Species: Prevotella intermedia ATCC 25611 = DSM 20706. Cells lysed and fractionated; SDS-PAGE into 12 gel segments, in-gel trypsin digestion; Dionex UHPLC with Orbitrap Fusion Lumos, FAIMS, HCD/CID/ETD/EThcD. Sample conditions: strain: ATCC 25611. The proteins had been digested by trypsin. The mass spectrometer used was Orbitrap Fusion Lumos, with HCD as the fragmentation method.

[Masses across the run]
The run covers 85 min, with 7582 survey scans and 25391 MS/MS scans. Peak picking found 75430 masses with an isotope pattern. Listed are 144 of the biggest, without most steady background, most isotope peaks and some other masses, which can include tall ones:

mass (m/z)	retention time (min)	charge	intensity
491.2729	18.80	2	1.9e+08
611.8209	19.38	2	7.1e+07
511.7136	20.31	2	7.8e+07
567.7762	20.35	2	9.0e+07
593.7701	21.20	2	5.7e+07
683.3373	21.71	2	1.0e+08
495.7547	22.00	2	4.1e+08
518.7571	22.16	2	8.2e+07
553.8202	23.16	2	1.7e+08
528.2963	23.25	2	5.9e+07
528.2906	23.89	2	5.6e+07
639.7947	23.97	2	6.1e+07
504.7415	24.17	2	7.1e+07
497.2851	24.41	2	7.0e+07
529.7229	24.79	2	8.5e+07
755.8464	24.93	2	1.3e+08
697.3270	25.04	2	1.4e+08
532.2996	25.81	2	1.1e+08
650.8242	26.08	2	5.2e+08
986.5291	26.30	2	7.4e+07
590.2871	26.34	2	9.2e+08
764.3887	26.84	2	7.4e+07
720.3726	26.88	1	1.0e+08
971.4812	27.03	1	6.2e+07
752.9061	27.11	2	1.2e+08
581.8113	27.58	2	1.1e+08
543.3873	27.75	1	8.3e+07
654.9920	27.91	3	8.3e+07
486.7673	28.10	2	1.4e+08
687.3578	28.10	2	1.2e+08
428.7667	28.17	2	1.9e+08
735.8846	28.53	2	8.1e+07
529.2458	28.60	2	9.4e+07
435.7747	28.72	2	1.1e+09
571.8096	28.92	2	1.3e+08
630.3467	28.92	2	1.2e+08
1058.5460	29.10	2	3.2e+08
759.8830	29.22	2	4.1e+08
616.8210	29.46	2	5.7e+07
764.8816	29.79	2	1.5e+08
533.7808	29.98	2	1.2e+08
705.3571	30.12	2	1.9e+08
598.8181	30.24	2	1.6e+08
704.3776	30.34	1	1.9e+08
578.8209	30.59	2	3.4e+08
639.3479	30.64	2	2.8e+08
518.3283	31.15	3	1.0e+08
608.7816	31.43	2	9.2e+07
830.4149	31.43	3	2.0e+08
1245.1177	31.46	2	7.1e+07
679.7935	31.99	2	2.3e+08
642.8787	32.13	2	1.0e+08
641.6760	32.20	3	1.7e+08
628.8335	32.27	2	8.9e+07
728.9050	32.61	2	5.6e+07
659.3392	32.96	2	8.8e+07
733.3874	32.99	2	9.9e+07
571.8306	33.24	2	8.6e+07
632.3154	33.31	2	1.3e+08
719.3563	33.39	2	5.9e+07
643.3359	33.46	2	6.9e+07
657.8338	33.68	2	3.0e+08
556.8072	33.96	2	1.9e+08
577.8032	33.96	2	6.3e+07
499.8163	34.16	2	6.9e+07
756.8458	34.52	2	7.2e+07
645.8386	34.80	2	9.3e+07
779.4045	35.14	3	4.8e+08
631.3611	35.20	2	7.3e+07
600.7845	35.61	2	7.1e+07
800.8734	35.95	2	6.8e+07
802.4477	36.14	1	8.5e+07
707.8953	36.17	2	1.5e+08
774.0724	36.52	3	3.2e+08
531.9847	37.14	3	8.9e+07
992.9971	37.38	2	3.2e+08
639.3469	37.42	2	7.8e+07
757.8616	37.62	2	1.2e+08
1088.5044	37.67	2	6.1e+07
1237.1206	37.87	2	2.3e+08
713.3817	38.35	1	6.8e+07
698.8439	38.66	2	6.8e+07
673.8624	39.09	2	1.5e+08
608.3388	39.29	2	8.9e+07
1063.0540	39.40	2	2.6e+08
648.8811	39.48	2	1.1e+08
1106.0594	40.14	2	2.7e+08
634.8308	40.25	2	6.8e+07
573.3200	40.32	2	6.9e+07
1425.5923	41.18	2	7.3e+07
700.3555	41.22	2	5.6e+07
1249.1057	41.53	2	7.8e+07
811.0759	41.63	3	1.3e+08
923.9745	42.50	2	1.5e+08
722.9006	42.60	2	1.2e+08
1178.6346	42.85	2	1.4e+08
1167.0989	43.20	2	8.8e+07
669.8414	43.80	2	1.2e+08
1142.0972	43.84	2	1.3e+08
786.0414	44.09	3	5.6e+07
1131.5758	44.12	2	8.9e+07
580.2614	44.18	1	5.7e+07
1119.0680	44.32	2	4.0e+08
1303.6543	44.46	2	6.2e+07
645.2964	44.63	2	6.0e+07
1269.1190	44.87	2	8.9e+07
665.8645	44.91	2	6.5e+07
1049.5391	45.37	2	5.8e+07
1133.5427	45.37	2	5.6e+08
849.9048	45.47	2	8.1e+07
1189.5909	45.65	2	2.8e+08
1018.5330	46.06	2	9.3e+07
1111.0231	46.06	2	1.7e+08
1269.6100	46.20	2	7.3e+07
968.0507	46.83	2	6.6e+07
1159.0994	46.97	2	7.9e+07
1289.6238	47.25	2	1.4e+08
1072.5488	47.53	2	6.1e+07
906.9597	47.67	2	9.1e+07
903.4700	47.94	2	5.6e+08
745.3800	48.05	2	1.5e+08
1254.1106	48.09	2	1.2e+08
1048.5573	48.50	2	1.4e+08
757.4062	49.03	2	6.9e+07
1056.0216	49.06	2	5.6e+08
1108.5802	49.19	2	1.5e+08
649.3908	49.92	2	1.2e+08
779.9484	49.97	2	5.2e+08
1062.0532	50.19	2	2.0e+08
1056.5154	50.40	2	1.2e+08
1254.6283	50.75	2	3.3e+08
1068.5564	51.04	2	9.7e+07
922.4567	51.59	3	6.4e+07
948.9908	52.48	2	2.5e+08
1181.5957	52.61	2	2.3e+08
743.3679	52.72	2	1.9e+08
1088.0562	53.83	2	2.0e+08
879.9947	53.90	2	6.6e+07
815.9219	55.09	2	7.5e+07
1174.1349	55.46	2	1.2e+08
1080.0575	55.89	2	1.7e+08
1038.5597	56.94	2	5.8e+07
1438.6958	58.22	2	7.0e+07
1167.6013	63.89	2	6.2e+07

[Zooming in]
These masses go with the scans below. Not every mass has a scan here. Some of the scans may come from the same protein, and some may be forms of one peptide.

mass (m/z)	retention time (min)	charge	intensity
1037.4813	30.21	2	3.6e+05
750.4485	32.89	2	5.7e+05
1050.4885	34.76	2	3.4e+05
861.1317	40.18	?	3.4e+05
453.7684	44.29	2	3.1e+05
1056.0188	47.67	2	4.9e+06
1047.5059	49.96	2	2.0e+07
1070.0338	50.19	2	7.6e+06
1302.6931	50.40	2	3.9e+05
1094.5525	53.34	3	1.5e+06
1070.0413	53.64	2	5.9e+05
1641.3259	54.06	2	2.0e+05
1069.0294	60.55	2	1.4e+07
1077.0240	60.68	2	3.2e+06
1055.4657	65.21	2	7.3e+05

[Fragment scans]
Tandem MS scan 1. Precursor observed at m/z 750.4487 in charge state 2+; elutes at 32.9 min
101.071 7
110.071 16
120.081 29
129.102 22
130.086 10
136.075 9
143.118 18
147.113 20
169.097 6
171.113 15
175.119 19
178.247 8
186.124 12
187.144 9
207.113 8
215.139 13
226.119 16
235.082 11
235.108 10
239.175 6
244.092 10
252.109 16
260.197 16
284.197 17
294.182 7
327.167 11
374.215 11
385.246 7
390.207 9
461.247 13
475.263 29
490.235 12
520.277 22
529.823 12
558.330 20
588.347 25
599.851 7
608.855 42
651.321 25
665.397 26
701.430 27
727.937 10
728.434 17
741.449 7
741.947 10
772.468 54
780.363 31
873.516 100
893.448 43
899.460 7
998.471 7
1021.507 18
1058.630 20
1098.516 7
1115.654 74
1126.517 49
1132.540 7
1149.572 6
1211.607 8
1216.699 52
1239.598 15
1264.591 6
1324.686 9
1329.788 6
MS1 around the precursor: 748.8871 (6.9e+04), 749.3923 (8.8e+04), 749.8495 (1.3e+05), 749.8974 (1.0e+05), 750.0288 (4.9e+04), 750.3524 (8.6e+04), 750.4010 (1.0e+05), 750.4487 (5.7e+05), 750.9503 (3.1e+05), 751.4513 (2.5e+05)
Call: GLLTGK(cam)TALITGAAR (confidence 0.90)
Ion assignments: 143.118 [a2], 171.113 [b2], 175.119 [y1], 187.144 [internal LT-CO], 215.139 [internal LT], 284.197 [b3], 374.215 [y4], 385.246 [b4], 475.263 [y5], 529.823 [y10++], 558.330 [y11++], 588.347 [y6], 599.851 [y12-H2O++], 608.855 [y12++], 665.397 [y13++], 701.430 [y7], 728.434 [b7], 741.449 [prec-H2O++], 741.947 [prec-H2O++ isotope], 772.468 [y8], 873.516 [y9], 1058.630 [y10], 1115.654 [y11], 1216.699 [y12], 1329.788 [y13]

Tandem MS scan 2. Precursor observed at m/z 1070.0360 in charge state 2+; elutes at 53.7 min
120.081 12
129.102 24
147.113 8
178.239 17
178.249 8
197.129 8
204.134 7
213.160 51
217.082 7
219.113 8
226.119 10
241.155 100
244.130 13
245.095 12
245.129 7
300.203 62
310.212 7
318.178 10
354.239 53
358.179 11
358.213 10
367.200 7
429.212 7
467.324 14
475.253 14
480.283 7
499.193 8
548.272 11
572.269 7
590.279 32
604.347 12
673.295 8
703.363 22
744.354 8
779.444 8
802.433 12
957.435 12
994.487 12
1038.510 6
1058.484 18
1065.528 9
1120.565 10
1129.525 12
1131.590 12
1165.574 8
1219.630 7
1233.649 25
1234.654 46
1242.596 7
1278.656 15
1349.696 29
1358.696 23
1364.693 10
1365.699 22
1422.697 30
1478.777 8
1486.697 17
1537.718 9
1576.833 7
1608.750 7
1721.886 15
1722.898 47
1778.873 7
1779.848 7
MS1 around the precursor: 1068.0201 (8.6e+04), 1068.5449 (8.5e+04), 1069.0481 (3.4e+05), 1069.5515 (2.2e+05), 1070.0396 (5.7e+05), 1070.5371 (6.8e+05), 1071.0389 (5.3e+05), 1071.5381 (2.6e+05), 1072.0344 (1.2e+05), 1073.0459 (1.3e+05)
Call: none found

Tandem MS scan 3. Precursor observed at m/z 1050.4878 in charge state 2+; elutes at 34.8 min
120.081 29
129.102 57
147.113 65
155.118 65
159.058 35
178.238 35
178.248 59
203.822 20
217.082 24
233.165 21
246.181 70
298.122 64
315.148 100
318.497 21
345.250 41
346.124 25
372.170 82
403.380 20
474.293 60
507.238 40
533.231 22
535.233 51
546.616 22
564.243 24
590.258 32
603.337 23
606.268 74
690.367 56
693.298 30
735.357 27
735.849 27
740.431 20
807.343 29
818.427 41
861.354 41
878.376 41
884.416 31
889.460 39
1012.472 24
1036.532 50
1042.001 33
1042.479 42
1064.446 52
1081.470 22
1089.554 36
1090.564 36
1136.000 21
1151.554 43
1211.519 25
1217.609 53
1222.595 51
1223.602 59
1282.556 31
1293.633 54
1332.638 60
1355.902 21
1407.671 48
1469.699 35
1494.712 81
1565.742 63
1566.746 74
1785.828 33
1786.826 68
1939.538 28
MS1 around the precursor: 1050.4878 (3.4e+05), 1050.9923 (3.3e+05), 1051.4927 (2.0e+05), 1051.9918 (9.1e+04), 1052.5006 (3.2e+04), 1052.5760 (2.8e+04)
Call: (+26)-C(cam)KGYASNAADFAQSEEVVK (confidence 0.90)
Ion assignments: 120.081 [imm. F], 129.102 [y1-H2O], 147.113 [y1], 159.058 [a1], 217.082 [internal SE], 246.181 [y2], 298.122 [b2-NH3], 315.148 [b2], 345.250 [y3], 346.124 [internal SEE], 372.170 [b3], 474.293 [y4], 507.238 [a4], 535.233 [b4], 603.337 [y5], 606.268 [b5], 690.367 [y6], 693.298 [b6], 807.343 [b7], 818.427 [y7], 861.354 [b8-NH3], 878.376 [b8], 884.416 [y17-H2O++], 889.460 [y8], 1036.532 [y9], 1064.446 [b10], 1151.554 [y10], 1211.519 [b11], 1222.595 [y11], 1223.602 [y11 isotope], 1282.556 [b12], 1293.633 [y12], 1407.671 [y13], 1494.712 [y14], 1565.742 [y15], 1566.746 [y15 isotope], 1785.828 [y17], 1786.826 [y17 isotope]

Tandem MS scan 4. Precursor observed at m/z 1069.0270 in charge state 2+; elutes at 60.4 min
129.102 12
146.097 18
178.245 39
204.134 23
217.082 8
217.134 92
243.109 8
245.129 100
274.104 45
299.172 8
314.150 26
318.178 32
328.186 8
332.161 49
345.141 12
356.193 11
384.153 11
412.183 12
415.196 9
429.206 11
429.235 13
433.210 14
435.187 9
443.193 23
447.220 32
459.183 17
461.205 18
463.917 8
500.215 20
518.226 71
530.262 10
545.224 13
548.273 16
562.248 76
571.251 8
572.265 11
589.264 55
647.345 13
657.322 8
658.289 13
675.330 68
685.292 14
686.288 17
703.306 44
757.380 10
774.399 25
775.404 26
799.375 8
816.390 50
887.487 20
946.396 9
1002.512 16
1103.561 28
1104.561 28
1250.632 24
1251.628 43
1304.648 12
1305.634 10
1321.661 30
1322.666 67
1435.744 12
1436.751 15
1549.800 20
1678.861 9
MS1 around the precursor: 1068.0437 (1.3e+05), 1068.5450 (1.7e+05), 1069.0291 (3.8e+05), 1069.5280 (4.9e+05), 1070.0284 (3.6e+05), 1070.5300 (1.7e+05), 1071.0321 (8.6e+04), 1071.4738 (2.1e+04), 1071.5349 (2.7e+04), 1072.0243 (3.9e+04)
Call: (+26)-FASEGANIAFTDLVIDENGK (confidence 0.85)
Ion assignments: 129.102 [y1-H2O], 146.097 [a1], 204.134 [y2], 217.082 [internal SE], 217.134 [a2], 243.109 [internal GAN], 245.129 [b2], 274.104 [internal SEG], 299.172 [internal ANI], 314.150 [b3-H2O], 318.178 [y3], 328.186 [internal DLV], 332.161 [b3], 345.141 [internal ASEG], 356.193 [internal GANI], 429.206 [y4-H2O], 429.235 [internal TDLV], 433.210 [a4], 435.187 [internal AFTD], 443.193 [b4-H2O], 447.220 [y4], 461.205 [b4], 500.215 [b5-H2O], 518.226 [b5], 545.224 [y5-NH3], 562.248 [y5], 571.251 [b6-H2O], 589.264 [b6], 657.322 [y6-H2O], 675.330 [y6], 685.292 [b7-H2O], 703.306 [b7], 757.380 [y7-NH3], 774.399 [y7], 816.390 [b8], 887.487 [y8], 1002.512 [y9], 1103.561 [y10], 1104.561 [y10 isotope], 1250.632 [y11], 1304.648 [y12-NH3], 1321.661 [y12]

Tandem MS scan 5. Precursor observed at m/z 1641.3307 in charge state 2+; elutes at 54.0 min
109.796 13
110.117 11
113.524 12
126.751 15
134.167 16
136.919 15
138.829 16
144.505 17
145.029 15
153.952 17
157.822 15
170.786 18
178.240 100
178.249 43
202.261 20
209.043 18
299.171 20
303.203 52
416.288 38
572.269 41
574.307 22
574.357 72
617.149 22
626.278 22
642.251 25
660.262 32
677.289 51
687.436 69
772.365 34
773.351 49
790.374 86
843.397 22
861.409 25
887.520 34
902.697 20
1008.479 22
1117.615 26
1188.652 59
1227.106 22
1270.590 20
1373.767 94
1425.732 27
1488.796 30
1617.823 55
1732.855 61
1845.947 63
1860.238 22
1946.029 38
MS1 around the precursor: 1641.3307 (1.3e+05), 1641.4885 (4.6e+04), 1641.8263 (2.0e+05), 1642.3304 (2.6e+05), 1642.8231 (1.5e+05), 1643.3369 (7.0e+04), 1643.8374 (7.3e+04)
Call: FASEGANIAFTDLVIDEN(deam)GKATEAEISALGVK (confidence 0.98)
Ion assignments: 299.171 [internal ANI], 303.203 [y3], 416.288 [y4], 574.357 [y6], 660.262 [b7-NH3], 677.289 [b7], 687.436 [y7], 772.365 [b8-H2O], 773.351 [b8-NH3], 790.374 [b8], 843.397 [b9-H2O], 861.409 [b9], 887.520 [y9], 1008.479 [b10], 1117.615 [y11], 1188.652 [y12], 1373.767 [y14], 1488.796 [y15], 1617.823 [y16], 1732.855 [y17], 1845.947 [y18]

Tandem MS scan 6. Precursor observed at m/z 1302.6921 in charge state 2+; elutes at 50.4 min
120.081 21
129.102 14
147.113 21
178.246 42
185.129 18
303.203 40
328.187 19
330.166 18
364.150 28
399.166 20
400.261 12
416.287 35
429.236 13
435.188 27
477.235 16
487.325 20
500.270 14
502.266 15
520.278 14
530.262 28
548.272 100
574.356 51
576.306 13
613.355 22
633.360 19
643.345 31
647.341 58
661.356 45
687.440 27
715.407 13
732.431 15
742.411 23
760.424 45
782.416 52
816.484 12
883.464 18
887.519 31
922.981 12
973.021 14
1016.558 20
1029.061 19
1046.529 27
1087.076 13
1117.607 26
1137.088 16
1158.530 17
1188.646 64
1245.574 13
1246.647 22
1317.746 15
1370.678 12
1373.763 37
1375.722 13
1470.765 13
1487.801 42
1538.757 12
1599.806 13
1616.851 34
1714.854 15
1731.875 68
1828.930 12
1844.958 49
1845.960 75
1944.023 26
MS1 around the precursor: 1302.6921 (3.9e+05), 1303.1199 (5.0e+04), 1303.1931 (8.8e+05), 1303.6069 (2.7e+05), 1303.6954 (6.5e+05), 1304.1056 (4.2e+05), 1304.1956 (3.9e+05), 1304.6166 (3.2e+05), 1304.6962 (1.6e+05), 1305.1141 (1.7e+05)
Relative to scan 5, this peptide measures about 677.28 Da lighter. Recurring here: that scan's y3, y4, y6, y7, y9, y11, y12 and y14.
Call: IAFTDLVIDENGKATEAEISALGVK (confidence 0.99)
Ion assignments: 120.081 [imm. F], 129.102 [y1-H2O], 147.113 [y1], 185.129 [b2], 303.203 [y3], 328.187 [internal DLV], 330.166 [internal TDL], 364.150 [internal FTD], 416.287 [y4], 429.236 [internal TDLV], 435.188 [internal AFTD], 477.235 [internal FTDL], 487.325 [y5], 520.278 [a5], 530.262 [b5-H2O], 548.272 [b5], 574.356 [y6], 633.360 [a6], 643.345 [b6-H2O], 661.356 [b6], 687.440 [y7], 732.431 [a7], 742.411 [b7-H2O], 760.424 [b7], 816.484 [y8], 887.519 [y9], 922.981 [y18++], 1016.558 [y10], 1029.061 [y20++], 1117.607 [y11], 1137.088 [y22++], 1188.646 [y12], 1373.763 [y14], 1616.851 [y16], 1714.854 [y17-NH3], 1731.875 [y17], 1844.958 [y18], 1845.960 [y18 isotope], 1944.023 [y19]

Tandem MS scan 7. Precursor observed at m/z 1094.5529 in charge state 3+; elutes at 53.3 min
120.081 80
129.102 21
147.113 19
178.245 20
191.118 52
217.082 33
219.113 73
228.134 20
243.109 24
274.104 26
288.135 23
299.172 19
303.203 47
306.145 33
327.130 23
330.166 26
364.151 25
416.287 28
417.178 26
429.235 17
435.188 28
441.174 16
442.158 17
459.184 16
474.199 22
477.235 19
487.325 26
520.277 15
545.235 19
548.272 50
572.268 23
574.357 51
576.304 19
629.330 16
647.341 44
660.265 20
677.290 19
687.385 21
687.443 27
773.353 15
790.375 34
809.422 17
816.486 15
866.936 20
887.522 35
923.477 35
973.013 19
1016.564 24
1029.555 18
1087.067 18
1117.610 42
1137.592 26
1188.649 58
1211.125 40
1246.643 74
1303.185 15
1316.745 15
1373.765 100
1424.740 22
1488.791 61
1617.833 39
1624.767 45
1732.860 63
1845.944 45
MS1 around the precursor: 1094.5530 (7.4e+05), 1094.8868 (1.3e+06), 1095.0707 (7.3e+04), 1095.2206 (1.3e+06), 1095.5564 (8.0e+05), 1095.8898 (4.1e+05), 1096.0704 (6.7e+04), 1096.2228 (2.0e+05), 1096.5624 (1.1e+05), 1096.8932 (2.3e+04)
The same neutral mass as scan 5, in a different charge state. Shared peaks include that scan's y9, y11, y12, y14, y15, y16, y17 and y18.
Call: FASEGANIAFTDLVIDEN(deam)GKATEAEISALGVK (confidence 0.99)
Ion assignments: 120.081 [imm. F], 129.102 [y1-H2O], 147.113 [y1], 191.118 [a2], 217.082 [internal SE], 219.113 [b2], 228.134 [internal NI], 243.109 [internal GAN], 274.104 [internal SEG], 288.135 [b3-H2O], 299.172 [internal ANI], 303.203 [y3], 306.145 [b3], 330.166 [internal TDL], 364.151 [internal FTD], 416.287 [y4], 417.178 [b4-H2O], 429.235 [internal TDLV], 435.188 [b4], 474.199 [b5-H2O], 477.235 [internal FTDL], 487.325 [y5], 545.235 [b6-H2O], 574.357 [y6], 660.265 [b7-NH3], 677.290 [b7], 687.385 [y14++], 687.443 [y7], 773.353 [b8-NH3], 790.375 [b8], 809.422 [y16++], 816.486 [y8], 866.936 [y17++], 887.522 [y9], 923.477 [y18++], 973.013 [y19++], 1016.564 [y10], 1029.555 [y20++], 1087.067 [y21++], 1117.610 [y11], 1137.592 [y22++], 1188.649 [y12], 1211.125 [y23++], 1246.643 [y24++], 1303.185 [y25++], 1316.745 [y13], 1373.765 [y14], 1488.791 [y15], 1617.833 [y16], 1732.860 [y17], 1845.944 [y18]

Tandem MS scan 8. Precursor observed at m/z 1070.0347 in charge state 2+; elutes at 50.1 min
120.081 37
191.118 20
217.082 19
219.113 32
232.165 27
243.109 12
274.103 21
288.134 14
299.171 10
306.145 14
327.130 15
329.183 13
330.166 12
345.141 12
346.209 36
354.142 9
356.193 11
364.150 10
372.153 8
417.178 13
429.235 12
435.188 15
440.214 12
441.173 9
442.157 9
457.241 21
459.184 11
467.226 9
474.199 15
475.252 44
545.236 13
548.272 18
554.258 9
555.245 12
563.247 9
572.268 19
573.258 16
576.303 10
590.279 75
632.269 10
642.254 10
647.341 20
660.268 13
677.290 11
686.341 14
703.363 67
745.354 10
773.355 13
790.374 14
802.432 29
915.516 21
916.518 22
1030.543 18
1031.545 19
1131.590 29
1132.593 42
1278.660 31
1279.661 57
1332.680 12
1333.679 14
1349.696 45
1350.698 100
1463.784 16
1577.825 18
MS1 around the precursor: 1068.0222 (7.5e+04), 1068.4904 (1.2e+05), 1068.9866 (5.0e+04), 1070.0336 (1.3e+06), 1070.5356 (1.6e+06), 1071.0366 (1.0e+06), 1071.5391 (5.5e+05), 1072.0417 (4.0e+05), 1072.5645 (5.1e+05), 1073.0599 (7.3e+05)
Call: no reliable match

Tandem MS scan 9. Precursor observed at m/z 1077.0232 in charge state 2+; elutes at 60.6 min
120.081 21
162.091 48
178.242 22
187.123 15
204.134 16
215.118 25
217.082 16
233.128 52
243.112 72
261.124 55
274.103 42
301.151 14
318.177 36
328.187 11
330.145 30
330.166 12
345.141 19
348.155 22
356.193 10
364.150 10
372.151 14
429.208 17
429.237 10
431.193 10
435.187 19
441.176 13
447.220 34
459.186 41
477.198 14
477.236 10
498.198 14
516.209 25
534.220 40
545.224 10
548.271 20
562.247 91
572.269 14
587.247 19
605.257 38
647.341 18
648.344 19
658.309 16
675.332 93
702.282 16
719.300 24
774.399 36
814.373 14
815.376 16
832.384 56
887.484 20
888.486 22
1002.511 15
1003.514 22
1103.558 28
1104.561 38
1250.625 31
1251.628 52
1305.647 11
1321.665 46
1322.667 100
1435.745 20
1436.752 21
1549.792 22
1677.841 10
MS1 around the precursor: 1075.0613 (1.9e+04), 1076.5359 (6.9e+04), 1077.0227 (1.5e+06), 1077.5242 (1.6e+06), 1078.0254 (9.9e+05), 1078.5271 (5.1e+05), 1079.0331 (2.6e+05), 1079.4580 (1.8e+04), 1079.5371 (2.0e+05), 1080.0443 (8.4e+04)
Against scan 4, this peptide measures about 15.99 Da heavier. Shared peaks include scan 4's y5, y6, y7, y8, y9, y10, y11 and y12. Shifted by that mass: scan 4's b2 to 261.124, b3 to 348.155, b4 to 477.198, b5 to 534.220, b6 to 605.257.
Call: (ac)-FASEGANIAFTDLVIDENGK (confidence 0.80)
Ion assignments: 120.081 [imm. F], 162.091 [a1], 204.134 [y2], 217.082 [internal SE], 233.128 [a2], 243.112 [b2-H2O], 261.124 [b2], 274.103 [internal SEG], 301.151 [y3-NH3], 318.177 [y3], 328.187 [internal DLV], 330.145 [b3-H2O], 330.166 [internal TDL], 345.141 [internal ASEG], 348.155 [b3], 356.193 [internal GANI], 364.150 [internal FTD], 372.151 [internal EGAN], 429.208 [y4-H2O], 429.237 [internal TDLV], 435.187 [internal AFTD], 447.220 [y4], 459.186 [b4-H2O], 477.198 [b4], 477.236 [internal FTDL], 516.209 [b5-H2O], 534.220 [b5], 545.224 [y5-NH3], 562.247 [y5], 587.247 [b6-H2O], 605.257 [b6], 658.309 [y6-NH3], 675.332 [y6], 719.300 [b7], 774.399 [y7], 814.373 [b8-H2O], 832.384 [b8], 887.484 [y8], 888.486 [y8 isotope], 1002.511 [y9], 1103.558 [y10], 1104.561 [y10 isotope], 1250.625 [y11], 1321.665 [y12]

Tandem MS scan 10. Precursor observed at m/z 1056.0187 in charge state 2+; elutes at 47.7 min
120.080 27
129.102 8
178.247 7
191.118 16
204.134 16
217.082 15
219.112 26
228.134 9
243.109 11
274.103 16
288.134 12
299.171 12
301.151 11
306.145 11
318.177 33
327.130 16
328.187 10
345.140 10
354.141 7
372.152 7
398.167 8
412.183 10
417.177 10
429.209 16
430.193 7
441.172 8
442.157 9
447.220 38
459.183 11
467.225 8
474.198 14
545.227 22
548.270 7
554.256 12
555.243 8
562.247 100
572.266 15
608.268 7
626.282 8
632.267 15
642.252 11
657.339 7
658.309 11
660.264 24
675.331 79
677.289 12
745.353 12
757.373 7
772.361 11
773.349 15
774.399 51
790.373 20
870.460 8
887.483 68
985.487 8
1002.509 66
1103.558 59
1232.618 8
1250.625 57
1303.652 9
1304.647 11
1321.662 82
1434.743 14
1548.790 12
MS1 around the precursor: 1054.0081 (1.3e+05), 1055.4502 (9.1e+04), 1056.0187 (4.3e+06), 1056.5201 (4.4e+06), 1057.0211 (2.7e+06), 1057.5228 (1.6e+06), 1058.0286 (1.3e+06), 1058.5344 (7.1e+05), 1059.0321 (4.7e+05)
Against scan 4, this peptide measures about 26.02 Da lighter. The peaks in common include that scan's y5, y6, y7, y8, y9, y10, y11 and y12. Moved by the same mass: scan 4's b2 to 219.112, b3 to 306.145, b7 to 677.289, b8 to 790.373.
Call: FASEGANIAFTDLVIDENGK (confidence 0.99)
Ion assignments: 120.080 [imm. F], 129.102 [y1-H2O], 191.118 [a2], 204.134 [y2], 217.082 [internal SE], 219.112 [b2], 228.134 [internal NI], 243.109 [internal GAN], 274.103 [internal SEG], 288.134 [b3-H2O], 299.171 [internal ANI], 301.151 [y3-NH3], 306.145 [b3], 318.177 [y3], 328.187 [internal DLV], 345.140 [internal ASEG], 372.152 [internal EGAN], 417.177 [b4-H2O], 429.209 [y4-H2O], 430.193 [y4-NH3], 447.220 [y4], 474.198 [b5-H2O], 562.247 [y5], 658.309 [y6-NH3], 660.264 [b7-NH3], 675.331 [y6], 677.289 [b7], 757.373 [y7-NH3], 772.361 [b8-H2O], 773.349 [b8-NH3], 774.399 [y7], 790.373 [b8], 870.460 [y8-NH3], 887.483 [y8], 985.487 [y9-NH3], 1002.509 [y9], 1103.558 [y10], 1232.618 [y11-H2O], 1250.625 [y11], 1303.652 [y12-H2O], 1304.647 [y12-NH3], 1321.662 [y12], 1434.743 [y13], 1548.790 [y14]

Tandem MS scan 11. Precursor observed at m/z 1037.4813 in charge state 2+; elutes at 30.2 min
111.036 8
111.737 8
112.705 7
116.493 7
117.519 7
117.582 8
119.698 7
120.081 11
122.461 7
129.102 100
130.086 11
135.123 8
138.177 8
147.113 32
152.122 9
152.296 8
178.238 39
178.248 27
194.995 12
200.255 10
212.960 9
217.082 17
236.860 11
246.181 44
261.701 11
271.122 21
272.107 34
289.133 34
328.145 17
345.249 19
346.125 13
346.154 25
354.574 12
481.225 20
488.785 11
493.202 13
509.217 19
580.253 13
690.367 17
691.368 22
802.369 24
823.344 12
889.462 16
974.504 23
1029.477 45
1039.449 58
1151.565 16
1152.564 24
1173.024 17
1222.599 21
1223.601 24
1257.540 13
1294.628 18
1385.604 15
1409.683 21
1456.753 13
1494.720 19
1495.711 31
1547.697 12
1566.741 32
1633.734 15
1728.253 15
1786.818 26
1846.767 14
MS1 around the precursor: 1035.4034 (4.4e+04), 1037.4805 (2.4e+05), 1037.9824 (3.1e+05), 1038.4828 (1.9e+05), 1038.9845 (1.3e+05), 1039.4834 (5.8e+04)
Compared with scan 3, this peptide measures about 26.01 Da lighter. Recurring here: scan 3's y1, y2, y3, y6, y8, y10 and y11. Shifted by that mass: scan 3's b2 to 289.133, b3 to 346.154, b4 to 509.217, b5 to 580.253.
Call: C(cam)KGYASNAADFAQSEEVVK (confidence 0.99)
Ion assignments: 120.081 [imm. F], 129.102 [y1-H2O], 130.086 [y1-NH3], 147.113 [y1], 246.181 [y2], 271.122 [b2-H2O], 272.107 [b2-NH3], 289.133 [b2], 328.145 [b3-H2O], 345.249 [y3], 346.125 [internal SEE], 346.154 [b3], 481.225 [a4], 509.217 [b4], 580.253 [b5], 690.367 [y6], 889.462 [y8], 1151.565 [y10], 1222.599 [y11], 1223.601 [y11 isotope]

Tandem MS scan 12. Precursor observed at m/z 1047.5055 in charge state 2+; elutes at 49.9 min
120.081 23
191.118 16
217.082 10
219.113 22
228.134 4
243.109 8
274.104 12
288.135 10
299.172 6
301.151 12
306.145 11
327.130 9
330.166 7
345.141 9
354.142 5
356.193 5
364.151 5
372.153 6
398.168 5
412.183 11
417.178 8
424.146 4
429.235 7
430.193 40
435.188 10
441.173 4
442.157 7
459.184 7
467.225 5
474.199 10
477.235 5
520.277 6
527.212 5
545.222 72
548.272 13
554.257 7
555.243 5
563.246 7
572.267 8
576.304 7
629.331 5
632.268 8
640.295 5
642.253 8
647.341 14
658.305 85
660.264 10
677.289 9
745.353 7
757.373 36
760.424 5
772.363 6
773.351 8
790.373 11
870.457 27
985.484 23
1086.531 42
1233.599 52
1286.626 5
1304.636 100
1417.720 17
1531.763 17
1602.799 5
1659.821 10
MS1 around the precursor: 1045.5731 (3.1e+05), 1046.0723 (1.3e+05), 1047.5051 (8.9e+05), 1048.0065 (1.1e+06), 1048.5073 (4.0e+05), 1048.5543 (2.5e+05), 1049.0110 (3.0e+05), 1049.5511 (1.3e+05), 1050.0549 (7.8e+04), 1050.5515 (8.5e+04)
Relative to scan 10, this peptide measures about 17.03 Da lighter. Recurring here: scan 10's b2, b3, b7 and b8. Shifted by that mass: scan 10's y3 to 301.151, y4 to 430.193, y5 to 545.222, y6 to 658.305, y7 to 757.373.
Call: FASEGANIAFTDLVIDEN(-nh3)GK (confidence 0.75)
Ion assignments: 120.081 [imm. F], 191.118 [a2], 217.082 [internal SE], 219.113 [b2], 228.134 [internal NI], 243.109 [internal GAN], 274.104 [internal SEG], 288.135 [b3-H2O], 299.172 [internal ANI], 301.151 [y3], 306.145 [b3], 330.166 [internal TDL], 345.141 [internal ASEG], 356.193 [internal GANI], 364.151 [internal FTD], 372.153 [internal EGAN], 412.183 [y4-H2O], 417.178 [b4-H2O], 429.235 [internal TDLV], 430.193 [y4], 435.188 [b4], 474.199 [b5-H2O], 477.235 [internal FTDL], 527.212 [y5-H2O], 545.222 [y5], 563.246 [b6], 640.295 [y6-H2O], 658.305 [y6], 660.264 [b7-NH3], 677.289 [b7], 757.373 [y7], 772.363 [b8-H2O], 773.351 [b8-NH3], 790.373 [b8], 870.457 [y8], 985.484 [y9], 1086.531 [y10], 1233.599 [y11], 1286.626 [y12-H2O], 1304.636 [y12], 1417.720 [y13], 1531.763 [y14], 1602.799 [y15], 1659.821 [y16]

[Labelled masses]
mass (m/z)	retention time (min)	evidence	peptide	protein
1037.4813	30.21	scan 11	C(cam)KGYASNAADFAQSEEVVK	fabG
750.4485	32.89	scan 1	GLLTGK(cam)TALITGAAR	fabG
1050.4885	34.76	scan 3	(+26)-C(cam)KGYASNAADFAQSEEVVK	fabG
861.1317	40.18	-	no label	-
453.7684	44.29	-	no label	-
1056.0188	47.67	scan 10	FASEGANIAFTDLVIDENGK	fabG
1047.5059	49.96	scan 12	FASEGANIAFTDLVIDEN(-nh3)GK (uncertain)	fabG, if the peptide is right
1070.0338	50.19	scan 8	no label	-
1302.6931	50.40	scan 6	IAFTDLVIDENGKATEAEISALGVK	fabG
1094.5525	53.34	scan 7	FASEGANIAFTDLVIDEN(deam)GKATEAEISALGVK	fabG
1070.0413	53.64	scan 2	no label	-
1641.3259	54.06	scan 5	FASEGANIAFTDLVIDEN(deam)GKATEAEISALGVK	fabG
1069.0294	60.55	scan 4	(+26)-FASEGANIAFTDLVIDENGK	fabG
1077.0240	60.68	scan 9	(ac)-FASEGANIAFTDLVIDENGK (uncertain)	fabG, if the peptide is right
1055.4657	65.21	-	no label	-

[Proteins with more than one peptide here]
- Scans 1, 3, 4, 5, 6, 7, 10 and 11: 5 peptides of 3-oxoacyl-[acyl-carrier-protein] reductase (fabG, A0A0H5BA35). These scans cover residues 2-16 and 26-76 of its 248 residues. Scans 9 and 12 may belong here too.